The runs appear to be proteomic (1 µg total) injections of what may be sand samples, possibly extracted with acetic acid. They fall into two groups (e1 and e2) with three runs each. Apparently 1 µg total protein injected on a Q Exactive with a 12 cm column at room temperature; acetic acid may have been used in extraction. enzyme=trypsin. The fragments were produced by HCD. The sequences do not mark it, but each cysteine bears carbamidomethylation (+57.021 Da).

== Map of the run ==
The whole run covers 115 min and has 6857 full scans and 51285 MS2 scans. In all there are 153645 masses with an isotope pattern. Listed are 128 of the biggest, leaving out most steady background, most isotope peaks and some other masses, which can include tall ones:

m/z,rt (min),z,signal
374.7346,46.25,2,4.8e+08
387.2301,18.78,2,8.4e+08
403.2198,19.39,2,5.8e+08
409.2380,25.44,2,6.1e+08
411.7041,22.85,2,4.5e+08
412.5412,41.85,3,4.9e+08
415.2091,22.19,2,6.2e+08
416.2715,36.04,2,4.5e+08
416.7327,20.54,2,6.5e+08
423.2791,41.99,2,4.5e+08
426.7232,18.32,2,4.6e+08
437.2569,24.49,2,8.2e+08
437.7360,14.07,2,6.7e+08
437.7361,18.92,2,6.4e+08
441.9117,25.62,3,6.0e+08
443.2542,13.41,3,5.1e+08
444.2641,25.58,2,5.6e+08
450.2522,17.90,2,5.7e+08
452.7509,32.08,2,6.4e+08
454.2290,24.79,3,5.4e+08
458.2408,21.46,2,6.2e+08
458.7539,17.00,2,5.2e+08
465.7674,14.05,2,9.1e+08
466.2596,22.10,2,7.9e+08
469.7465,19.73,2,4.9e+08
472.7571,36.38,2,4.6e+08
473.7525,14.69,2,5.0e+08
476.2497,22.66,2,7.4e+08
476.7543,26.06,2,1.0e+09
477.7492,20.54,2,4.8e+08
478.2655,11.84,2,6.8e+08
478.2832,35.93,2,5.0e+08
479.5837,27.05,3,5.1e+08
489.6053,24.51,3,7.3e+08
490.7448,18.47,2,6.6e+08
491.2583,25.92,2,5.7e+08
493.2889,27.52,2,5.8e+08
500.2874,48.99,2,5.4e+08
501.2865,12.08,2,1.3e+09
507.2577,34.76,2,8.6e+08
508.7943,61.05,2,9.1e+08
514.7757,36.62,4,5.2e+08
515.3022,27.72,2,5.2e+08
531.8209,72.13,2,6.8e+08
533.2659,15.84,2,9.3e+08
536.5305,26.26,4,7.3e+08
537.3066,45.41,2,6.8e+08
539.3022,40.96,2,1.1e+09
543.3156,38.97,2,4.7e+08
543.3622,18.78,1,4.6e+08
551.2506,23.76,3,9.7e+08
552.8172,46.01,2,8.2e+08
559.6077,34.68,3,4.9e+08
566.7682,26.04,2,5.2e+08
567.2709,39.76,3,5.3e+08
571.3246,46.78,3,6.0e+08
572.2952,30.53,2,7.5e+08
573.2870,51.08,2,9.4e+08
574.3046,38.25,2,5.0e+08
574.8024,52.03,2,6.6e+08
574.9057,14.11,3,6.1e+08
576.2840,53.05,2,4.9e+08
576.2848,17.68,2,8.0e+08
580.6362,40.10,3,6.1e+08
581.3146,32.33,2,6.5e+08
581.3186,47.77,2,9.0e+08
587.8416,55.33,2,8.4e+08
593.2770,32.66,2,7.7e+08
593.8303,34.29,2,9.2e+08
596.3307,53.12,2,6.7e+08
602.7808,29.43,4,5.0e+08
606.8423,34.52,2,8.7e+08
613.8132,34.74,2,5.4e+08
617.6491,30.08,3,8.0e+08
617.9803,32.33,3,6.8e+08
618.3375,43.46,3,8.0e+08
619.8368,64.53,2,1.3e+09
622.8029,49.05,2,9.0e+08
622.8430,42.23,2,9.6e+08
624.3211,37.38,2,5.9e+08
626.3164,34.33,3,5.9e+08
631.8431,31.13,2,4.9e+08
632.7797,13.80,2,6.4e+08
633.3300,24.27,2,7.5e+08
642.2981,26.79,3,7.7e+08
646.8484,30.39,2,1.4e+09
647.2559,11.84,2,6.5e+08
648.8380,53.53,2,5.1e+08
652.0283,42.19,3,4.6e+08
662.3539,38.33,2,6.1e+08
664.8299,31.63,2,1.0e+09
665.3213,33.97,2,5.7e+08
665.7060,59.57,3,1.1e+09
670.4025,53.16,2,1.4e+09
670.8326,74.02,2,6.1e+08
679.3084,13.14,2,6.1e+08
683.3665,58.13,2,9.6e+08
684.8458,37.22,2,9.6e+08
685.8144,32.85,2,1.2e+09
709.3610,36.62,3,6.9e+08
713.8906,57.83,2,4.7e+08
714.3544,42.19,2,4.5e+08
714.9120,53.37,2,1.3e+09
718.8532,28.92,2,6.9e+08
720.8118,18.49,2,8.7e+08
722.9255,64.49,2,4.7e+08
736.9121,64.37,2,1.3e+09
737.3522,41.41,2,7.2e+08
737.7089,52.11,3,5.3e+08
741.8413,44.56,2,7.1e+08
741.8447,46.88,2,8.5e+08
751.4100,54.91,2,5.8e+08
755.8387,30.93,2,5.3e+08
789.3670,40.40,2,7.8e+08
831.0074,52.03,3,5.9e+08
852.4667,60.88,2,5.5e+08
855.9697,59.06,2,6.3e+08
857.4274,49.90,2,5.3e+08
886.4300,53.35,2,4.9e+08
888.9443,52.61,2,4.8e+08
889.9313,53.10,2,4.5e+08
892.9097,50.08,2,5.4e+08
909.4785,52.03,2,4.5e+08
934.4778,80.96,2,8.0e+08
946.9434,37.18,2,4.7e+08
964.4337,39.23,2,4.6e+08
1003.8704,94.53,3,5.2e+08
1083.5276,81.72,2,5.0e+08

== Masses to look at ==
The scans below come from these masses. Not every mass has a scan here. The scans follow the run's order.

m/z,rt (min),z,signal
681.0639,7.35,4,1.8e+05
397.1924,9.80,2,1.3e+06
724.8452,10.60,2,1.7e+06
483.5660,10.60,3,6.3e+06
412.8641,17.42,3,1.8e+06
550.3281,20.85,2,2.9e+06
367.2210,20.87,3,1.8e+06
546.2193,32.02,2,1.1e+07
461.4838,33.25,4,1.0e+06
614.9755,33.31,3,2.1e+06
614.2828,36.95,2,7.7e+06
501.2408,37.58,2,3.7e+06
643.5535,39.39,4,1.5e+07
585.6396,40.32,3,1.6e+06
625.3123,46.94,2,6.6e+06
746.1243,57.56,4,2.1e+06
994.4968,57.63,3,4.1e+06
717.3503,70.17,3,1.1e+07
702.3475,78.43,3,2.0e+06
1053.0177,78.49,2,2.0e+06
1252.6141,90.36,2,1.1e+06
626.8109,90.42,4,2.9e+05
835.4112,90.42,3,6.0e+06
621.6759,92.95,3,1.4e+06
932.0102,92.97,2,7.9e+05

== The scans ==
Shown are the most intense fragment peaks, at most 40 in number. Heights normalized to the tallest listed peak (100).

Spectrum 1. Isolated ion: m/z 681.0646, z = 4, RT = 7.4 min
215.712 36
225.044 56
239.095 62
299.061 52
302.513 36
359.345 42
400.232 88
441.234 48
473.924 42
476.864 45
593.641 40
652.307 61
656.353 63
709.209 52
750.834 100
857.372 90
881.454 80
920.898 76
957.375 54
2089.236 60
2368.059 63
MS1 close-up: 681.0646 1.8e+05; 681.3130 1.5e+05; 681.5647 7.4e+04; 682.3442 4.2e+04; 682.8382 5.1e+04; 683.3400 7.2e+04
Matched peaks: 400.232 (y3 +PQR), 656.353 (y5 +QQ), 881.454 (y7 +PQ), 441.234 (y7^2+), 750.834 (b12^2+), 920.898 (b15^2+ +PDQ)
Ranking:
  (pyro)-QAQEQHHQQHHQPDQPQQQPQR: 0.60

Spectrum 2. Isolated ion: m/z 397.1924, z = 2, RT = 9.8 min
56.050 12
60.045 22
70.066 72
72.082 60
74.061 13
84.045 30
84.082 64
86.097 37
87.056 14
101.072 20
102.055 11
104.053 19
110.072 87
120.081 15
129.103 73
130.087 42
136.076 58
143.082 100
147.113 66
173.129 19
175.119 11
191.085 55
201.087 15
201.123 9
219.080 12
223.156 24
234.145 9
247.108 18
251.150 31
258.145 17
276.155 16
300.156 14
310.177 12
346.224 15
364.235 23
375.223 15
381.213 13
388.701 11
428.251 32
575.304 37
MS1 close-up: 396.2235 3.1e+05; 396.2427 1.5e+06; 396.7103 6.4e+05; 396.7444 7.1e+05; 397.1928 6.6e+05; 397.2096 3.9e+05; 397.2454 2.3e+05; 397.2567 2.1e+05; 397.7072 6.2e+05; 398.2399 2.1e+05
Matched peaks: 147.113 (y1 +K), 276.155 (y2 +E), 375.223 (y3 +V), 575.304 (y5 +AE), 219.080 (b2 +SM), 129.103 (y1-H2O), 130.087 (y1-NH3), 258.145 (y2-H2O), 60.045 (a1), 191.085 (a2), 300.156 (int. AEV), 72.082 (immonium V), 84.045 (immonium E-H2O), 84.082 (immonium K-NH3), 102.055 (immonium E), 104.053 (immonium M)
Ranking:
  SMAEVEK: 0.98

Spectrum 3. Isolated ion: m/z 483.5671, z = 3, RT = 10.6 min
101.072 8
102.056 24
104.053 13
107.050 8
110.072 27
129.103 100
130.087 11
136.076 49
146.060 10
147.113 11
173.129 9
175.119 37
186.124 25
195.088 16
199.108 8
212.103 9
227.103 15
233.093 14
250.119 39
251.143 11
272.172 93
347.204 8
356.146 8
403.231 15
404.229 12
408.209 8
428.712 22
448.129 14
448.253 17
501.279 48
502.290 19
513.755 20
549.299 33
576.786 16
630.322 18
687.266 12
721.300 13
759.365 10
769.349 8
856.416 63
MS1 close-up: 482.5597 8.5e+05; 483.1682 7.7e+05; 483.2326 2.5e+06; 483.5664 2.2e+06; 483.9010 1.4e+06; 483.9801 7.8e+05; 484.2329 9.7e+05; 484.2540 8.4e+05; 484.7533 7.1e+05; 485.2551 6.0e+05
Matched peaks: 175.119 (y1 +R), 347.204 (y3 +TA), 448.253 (y4 +T), 549.299 (y5 +T), 769.349 (b7), 101.072 (immonium Q), 104.053 (immonium M), 110.072 (immonium H)
Ranking:
  LTDHSQSMTTTAR: 0.90
Probable co-eluting peptide: NYEGKPEEPTQR, charge 3, m/z 483.23; its peaks: 404.229 (y3), 501.279 (y4), 630.322 (y5), 759.365 (y6), 856.416 (y7)

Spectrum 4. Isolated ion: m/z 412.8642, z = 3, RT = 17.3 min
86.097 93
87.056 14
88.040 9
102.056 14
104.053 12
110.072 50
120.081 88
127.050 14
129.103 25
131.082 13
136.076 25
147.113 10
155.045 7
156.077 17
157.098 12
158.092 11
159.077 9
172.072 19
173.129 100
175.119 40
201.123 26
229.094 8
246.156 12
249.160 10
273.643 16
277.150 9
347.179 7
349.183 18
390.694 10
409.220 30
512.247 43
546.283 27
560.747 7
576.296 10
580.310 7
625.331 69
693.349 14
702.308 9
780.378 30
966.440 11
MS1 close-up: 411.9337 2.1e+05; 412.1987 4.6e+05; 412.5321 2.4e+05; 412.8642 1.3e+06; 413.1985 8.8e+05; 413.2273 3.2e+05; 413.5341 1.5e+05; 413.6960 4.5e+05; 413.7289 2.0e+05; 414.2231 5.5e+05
Matched peaks: 175.119 (y1 +R), 246.156 (y2 +A), 409.220 (y3 +Y), 546.283 (y4 +H), 273.643 (y4^2+), 693.349 (y5 +F), 347.179 (y5^2+), 780.378 (y6 +S), 390.694 (y6^2+), 966.440 (y8 +GE), 157.098 (b2 +VG), 158.092 (y1-NH3), 560.747 (y10-NH3^2+), 129.103 (a2), 172.072 (int. GN), 229.094 (int. GNG), 87.056 (immonium N), 102.056 (immonium E), 110.072 (immonium H), 120.081 (immonium F), 136.076 (immonium Y)
Ranking:
  VGNGESFHYAR: 0.99

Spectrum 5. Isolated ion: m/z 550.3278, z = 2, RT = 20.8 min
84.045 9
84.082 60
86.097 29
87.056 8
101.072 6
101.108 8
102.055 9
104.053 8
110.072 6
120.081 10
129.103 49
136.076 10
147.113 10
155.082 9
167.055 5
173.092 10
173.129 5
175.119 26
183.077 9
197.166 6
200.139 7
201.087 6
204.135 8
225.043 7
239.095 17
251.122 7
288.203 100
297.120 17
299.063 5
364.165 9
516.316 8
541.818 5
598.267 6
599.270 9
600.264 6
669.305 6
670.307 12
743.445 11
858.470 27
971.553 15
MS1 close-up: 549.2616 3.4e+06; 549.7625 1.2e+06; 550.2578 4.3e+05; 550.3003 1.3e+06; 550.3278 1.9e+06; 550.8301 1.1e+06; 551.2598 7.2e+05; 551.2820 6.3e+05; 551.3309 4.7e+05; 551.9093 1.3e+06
Matched peaks: 175.119 (y1 +R), 516.316 (y4 +IVE), 743.445 (y6 +QV), 858.470 (y7 +D), 971.553 (y8 +L), 101.108 (a1), 541.818 (precursor-NH3^2+), 84.045 (immonium E-H2O), 84.082 (immonium K-NH3), 86.097 (immonium L/I), 101.072 (immonium Q), 102.055 (immonium E)
Ranking:
  KLDQVIVER: 0.99

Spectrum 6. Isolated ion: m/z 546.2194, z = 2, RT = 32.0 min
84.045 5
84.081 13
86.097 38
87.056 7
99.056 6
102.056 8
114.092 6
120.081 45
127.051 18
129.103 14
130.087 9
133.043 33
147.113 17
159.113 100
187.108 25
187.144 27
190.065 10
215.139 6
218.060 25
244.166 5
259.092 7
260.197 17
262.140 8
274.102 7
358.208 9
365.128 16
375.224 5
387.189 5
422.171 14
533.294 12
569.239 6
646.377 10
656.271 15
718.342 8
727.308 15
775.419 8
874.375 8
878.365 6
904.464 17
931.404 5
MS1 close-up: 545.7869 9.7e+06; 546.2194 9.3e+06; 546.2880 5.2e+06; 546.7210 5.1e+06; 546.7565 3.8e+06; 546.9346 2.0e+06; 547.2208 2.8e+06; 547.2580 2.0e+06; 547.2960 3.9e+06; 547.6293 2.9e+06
Matched peaks: 147.113 (y1 +K), 262.140 (y2 +D), 422.171 (y3 +C), 569.239 (y4 +F), 656.271 (y5 +S), 727.308 (y6 +A), 874.375 (y7 +F), 931.404 (y8 +G), 218.060 (b2 +CG), 365.128 (b3 +F), 129.103 (y1-H2O), 130.087 (y1-NH3), 133.043 (a1), 190.065 (a2), 84.081 (immonium K-NH3), 120.081 (immonium F)
Ranking:
  CGFASFCDK: 0.99
Probable co-eluting peptide: SVEELSADIK, charge 2, m/z 545.78; its peaks: 187.108 (b2), 260.197 (y2), 375.224 (y3), 533.294 (y5), 646.377 (y6), 775.419 (y7), 904.464 (y8)

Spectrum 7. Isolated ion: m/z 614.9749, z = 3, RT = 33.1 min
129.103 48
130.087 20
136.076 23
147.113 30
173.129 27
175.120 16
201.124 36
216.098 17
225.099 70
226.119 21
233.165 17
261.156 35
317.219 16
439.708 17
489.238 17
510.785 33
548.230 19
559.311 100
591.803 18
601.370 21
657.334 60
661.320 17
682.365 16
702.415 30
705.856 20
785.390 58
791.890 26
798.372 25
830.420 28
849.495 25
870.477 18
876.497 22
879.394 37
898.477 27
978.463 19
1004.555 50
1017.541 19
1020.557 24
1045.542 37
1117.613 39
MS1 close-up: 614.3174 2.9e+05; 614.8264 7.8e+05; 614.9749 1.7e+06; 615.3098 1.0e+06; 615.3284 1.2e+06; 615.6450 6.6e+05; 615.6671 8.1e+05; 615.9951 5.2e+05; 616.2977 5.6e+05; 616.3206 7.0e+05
Matched peaks: 147.113 (y1 +K), 261.156 (y2 +N), 548.230 (y5 +DGD), 661.320 (y6 +L), 798.372 (y7 +H), 657.334 (b7), 785.390 (b8 +Q), 898.477 (b9 +I), 1045.542 (b10 +F), 591.803 (b11^2+ +H), 705.856 (b13^2+ +LD), 791.890 (b15^2+ +GD), 129.103 (y1-H2O), 130.087 (y1-NH3), 870.477 (a9)
Ranking:
  RTVAGGDQIFHLDGDNK: 0.99

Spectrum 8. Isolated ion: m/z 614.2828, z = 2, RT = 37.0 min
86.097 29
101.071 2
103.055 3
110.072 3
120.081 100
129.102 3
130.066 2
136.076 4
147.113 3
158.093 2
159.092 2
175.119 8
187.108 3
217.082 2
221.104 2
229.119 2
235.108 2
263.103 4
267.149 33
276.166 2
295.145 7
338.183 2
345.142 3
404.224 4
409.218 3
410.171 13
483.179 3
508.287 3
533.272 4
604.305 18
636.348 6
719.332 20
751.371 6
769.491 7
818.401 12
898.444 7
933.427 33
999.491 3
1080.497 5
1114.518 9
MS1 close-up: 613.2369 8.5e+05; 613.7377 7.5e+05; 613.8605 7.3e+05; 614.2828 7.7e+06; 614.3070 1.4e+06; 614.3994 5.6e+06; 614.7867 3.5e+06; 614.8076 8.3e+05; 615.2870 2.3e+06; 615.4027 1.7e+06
Matched peaks: 175.119 (y1 +R), 276.166 (y2 +T), 404.224 (y3 +Q), 533.272 (y4 +E), 604.305 (y5 +A), 719.332 (y6 +D), 818.401 (y7 +V), 933.427 (y8 +D), 1080.497 (y9 +F), 295.145 (b2 +FF), 410.171 (b3 +D), 158.093 (y1-NH3), 267.149 (a2), 235.108 (int. FD-CO), 263.103 (int. FD), 101.071 (immonium Q), 120.081 (immonium F)
Ranking:
  FFDVDAEQTR: 0.90

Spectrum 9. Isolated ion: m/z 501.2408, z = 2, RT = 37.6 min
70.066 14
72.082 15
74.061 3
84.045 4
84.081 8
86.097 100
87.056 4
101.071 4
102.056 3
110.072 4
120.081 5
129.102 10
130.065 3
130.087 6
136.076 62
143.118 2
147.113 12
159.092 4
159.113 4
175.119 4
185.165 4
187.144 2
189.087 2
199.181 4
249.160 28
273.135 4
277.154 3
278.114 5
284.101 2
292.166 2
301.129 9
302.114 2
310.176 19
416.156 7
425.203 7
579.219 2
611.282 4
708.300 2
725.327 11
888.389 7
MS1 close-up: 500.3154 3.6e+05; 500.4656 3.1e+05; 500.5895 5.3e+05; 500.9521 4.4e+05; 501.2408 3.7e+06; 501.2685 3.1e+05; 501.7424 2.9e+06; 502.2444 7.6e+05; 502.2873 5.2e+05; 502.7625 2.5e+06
Matched peaks: 147.113 (y1 +K), 310.176 (y2 +Y), 425.203 (y3 +D), 611.282 (y4 +W), 725.327 (y5 +N), 888.389 (y6 +Y), 277.154 (b2 +LY), 129.102 (y1-H2O), 130.087 (y1-NH3), 292.166 (y2-H2O), 708.300 (y5-NH3), 249.160 (a2), 273.135 (int. NW-CO), 278.114 (int. YN), 301.129 (int. NW), 302.114 (int. WD), 416.156 (int. NWD), 579.219 (int. YNWD), 84.081 (immonium K-NH3), 86.097 (immonium L/I), 87.056 (immonium N), 136.076 (immonium Y), 159.092 (immonium W)
Ranking:
  LYNWDYK: 0.99

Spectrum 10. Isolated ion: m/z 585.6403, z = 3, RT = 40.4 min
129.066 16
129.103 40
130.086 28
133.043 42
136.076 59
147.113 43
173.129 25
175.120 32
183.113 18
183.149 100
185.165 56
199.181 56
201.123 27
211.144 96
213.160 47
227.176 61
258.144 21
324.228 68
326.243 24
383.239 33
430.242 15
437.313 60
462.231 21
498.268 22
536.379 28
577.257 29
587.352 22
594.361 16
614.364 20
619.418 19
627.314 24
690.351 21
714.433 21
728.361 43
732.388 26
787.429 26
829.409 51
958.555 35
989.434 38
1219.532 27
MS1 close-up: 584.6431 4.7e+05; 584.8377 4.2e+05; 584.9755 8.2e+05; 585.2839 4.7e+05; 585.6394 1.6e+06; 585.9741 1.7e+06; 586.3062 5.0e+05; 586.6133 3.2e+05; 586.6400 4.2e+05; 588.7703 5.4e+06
Matched peaks: 147.113 (y1 +K), 383.239 (y3 +HV), 498.268 (y4 +D), 627.314 (y5 +E), 728.361 (y6 +T), 829.409 (y7 +T), 989.434 (y8 +C), 1219.532 (y10 +TE), 211.144 (b2 +PL), 324.228 (b3 +L), 437.313 (b4 +L), 536.379 (b5 +V), 129.103 (y1-H2O), 130.086 (y1-NH3), 619.418 (b6-H2O), 183.149 (a2), 173.129 (int. VT-CO), 183.113 (int. VT-H2O), 185.165 (int. LV-CO), 199.181 (int. LL-CO), 201.123 (int. VT), 213.160 (int. LV), 227.176 (int. LL), 326.243 (int. LLV), 133.043 (immonium C(cam))
Ranking:
  PLLLVTECTTEDHVK: 0.99

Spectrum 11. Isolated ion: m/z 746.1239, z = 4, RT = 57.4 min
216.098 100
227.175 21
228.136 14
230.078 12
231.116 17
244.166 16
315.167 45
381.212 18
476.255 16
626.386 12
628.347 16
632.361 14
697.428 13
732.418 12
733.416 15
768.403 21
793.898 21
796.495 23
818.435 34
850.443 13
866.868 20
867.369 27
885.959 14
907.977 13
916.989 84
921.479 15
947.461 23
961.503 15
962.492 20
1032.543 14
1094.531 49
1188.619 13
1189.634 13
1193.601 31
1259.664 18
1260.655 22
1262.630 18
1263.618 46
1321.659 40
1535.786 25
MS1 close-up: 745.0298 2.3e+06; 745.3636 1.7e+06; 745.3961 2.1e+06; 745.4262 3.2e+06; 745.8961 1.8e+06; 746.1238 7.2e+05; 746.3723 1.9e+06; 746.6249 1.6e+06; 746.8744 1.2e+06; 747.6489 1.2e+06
Matched peaks: 476.255 (y4), 632.361 (y5 +R), 947.461 (y8 +EGE), 1094.531 (y9 +F), 1193.601 (y10 +V), 1321.659 (y11 +Q), 1535.786 (y13 +TI), 768.403 (y13^2+), 916.989 (y16^2+ +PTV), 216.098 (b2 +SQ), 315.167 (b3 +V), 907.977 (y16-H2O^2+), 228.136 (int. QV), 230.078 (int. DN)
Ranking:
  SQVFSTAADNQPTVTIQVFEGERPMTK: 0.90

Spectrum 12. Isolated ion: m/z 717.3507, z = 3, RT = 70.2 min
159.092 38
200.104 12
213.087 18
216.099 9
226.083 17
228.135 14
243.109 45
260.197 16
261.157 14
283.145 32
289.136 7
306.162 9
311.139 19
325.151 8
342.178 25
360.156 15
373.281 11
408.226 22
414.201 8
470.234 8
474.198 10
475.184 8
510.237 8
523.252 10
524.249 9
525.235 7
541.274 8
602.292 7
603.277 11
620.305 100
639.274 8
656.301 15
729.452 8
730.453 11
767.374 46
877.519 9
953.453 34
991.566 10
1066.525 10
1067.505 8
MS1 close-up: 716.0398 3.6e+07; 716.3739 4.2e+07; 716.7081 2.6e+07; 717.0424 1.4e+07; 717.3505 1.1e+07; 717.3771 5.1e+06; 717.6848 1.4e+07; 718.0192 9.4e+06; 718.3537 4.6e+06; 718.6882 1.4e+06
Matched peaks: 261.157 (y2 +NK), 408.226 (y3 +F), 523.252 (y4 +D), 620.305 (y5 +P), 767.374 (y6 +F), 953.453 (y7 +W), 243.109 (b2 +NQ), 342.178 (b3 +V), 470.234 (b4 +Q), 541.274 (b5 +A), 656.301 (b6 +D), 602.292 (y5-H2O), 603.277 (y5-NH3), 226.083 (b2-NH3), 325.151 (b3-NH3), 524.249 (b5-NH3), 639.274 (b6-NH3), 200.104 (int. QA), 213.087 (int. PD), 228.135 (int. QV), 360.156 (int. FPD), 414.201 (int. VQAD), 474.198 (int. PDFN), 159.092 (immonium W)
Ranking:
  NQVQADINNSLWFPDFNK: 0.99

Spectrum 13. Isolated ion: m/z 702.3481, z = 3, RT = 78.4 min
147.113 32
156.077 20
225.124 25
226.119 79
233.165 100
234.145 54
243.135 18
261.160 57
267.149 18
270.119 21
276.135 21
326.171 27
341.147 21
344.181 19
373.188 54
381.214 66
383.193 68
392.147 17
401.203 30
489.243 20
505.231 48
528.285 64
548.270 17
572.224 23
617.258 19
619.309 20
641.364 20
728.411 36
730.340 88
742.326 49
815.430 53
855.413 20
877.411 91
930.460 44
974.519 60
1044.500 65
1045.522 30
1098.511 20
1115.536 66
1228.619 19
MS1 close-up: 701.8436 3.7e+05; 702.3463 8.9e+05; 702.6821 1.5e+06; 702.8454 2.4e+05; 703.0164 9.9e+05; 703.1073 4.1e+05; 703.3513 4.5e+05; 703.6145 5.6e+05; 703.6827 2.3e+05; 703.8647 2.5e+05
Matched peaks: 147.113 (y1 +K), 234.145 (y2 +S), 381.214 (y3 +F), 528.285 (y4 +F), 641.364 (y5 +L), 815.430 (y7 +SS), 930.460 (y8 +D), 1044.500 (y9 +N), 1115.536 (y10 +A), 1228.619 (y11 +L), 261.160 (b2 +LF), 505.231 (b4 +ED), 730.340 (b6 +PQ), 877.411 (b7 +F), 1098.511 (y10-NH3), 233.165 (a2), 226.119 (int. PQ), 276.135 (int. QF), 341.147 (int. DPQ), 373.188 (int. PQF), 392.147 (int. FED)
Ranking:
  LFEDPQFLANDSSLFFSK: 0.99

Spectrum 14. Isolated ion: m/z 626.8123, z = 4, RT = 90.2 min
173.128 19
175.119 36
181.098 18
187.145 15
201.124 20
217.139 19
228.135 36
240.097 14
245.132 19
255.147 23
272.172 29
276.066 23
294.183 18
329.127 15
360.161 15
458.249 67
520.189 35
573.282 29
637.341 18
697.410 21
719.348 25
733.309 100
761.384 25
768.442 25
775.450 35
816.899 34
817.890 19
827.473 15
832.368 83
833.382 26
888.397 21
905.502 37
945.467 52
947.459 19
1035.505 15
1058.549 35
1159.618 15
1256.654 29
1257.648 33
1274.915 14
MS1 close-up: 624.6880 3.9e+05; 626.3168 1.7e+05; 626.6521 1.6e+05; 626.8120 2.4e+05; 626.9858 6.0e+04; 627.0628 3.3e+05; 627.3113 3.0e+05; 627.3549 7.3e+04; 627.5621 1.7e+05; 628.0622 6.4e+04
Matched peaks: 175.119 (y1 +R), 272.172 (y2 +P), 458.249 (y3 +W), 573.282 (y4 +D), 733.309 (y5 +C), 832.368 (y6 +V), 945.467 (y7 +L), 1058.549 (y8 +I), 1256.654 (y10 +PT), 245.132 (b2 +IM), 360.161 (b3 +D), 520.189 (b4 +C), 888.397 (b8), 255.147 (y2-NH3), 217.139 (a2), 173.128 (int. SL-CO), 201.124 (int. SL), 276.066 (int. DC), 329.127 (int. CPA), 1257.648 (y10 isotope)
Ranking:
  IMDCPASLVFNPTILVCDWPR: 0.99

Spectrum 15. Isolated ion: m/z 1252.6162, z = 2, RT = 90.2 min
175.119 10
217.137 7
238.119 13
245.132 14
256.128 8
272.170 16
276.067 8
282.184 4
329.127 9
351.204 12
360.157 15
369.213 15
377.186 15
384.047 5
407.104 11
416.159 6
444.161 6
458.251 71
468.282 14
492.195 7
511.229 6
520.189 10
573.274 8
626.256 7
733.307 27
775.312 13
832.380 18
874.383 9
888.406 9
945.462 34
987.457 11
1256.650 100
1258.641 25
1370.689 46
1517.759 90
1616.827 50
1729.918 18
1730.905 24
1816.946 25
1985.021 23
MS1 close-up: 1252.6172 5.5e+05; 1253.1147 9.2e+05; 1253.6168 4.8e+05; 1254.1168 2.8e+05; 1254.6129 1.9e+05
Same neutral mass as scan 14, in a different charge state and at about the same time. The peaks in common include that scan's y1, y2, y3, y4, y5, y6, y7 and y10.
Matched peaks: 175.119 (y1 +R), 272.170 (y2 +P), 458.251 (y3 +W), 573.274 (y4 +D), 733.307 (y5 +C), 832.380 (y6 +V), 945.462 (y7 +L), 1256.650 (y10 +PTI), 1370.689 (y11 +N), 1517.759 (y12 +F), 1616.827 (y13 +V), 1729.918 (y14 +L), 1816.946 (y15 +S), 1985.021 (y17 +PA), 245.132 (b2 +IM), 360.157 (b3 +D), 520.189 (b4 +C), 775.312 (b7 +PAS), 888.406 (b8 +L), 987.457 (b9 +V), 217.137 (a2), 492.195 (a4), 238.119 (int. PAS-H2O), 256.128 (int. PAS), 276.067 (int. DC), 329.127 (int. CPA), 369.213 (int. PASL), 407.104 (int. MDC), 416.159 (int. CPAS), 468.282 (int. PASLV)
Ranking:
  IMDCPASLVFNPTILVCDWPR: 0.99

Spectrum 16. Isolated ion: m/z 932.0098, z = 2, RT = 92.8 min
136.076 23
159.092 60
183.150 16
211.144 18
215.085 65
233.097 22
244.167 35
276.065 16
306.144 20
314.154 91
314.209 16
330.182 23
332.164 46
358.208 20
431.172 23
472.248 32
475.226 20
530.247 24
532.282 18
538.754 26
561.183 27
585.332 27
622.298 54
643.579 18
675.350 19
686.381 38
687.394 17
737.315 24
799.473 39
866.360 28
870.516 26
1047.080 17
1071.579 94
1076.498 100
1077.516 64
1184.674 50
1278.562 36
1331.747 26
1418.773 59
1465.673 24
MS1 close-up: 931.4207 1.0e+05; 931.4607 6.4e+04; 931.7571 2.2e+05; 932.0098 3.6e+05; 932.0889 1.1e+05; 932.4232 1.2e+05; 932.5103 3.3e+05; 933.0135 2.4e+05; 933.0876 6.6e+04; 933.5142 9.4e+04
Matched peaks: 244.167 (y2 +PK), 358.208 (y3 +N), 472.248 (y4 +N), 585.332 (y5 +L), 686.381 (y6 +T), 799.473 (y7 +L), 870.516 (y8 +A), 1071.579 (y10 +SN), 1184.674 (y11 +I), 1331.747 (y12 +F), 1418.773 (y13 +S), 233.097 (b2 +MT), 332.164 (b3 +V), 532.282 (b5 +LS), 215.085 (b2-H2O), 314.154 (b3-H2O), 314.209 (int. TVL)
Ranking:
  MTVLSFISNALTLNNPK: 0.99

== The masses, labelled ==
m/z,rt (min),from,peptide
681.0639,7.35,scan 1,(pyro)-QAQEQHHQQHHQPDQPQQQPQR (uncertain)
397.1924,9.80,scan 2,SMAEVEK
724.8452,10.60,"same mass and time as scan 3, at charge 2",LTDHSQSMTTTAR
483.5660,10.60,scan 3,LTDHSQSMTTTAR
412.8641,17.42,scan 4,VGNGESFHYAR
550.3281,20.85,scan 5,KLDQVIVER
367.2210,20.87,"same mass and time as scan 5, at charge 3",KLDQVIVER
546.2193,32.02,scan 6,CGFASFCDK
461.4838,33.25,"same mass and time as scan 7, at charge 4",RTVAGGDQIFHLDGDNK
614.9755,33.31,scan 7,RTVAGGDQIFHLDGDNK
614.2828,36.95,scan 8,FFDVDAEQTR
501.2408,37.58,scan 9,LYNWDYK
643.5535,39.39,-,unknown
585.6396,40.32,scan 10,PLLLVTECTTEDHVK
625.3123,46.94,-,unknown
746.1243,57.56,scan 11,SQVFSTAADNQPTVTIQVFEGERPMTK
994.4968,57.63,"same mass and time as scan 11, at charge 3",SQVFSTAADNQPTVTIQVFEGERPMTK
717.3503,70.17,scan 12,NQVQADINNSLWFPDFNK
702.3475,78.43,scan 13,LFEDPQFLANDSSLFFSK
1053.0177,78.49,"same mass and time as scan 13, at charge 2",LFEDPQFLANDSSLFFSK
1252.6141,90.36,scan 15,IMDCPASLVFNPTILVCDWPR
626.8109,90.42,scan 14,IMDCPASLVFNPTILVCDWPR
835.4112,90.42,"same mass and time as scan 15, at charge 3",IMDCPASLVFNPTILVCDWPR
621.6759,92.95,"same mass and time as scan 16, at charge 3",MTVLSFISNALTLNNPK
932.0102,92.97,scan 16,MTVLSFISNALTLNNPK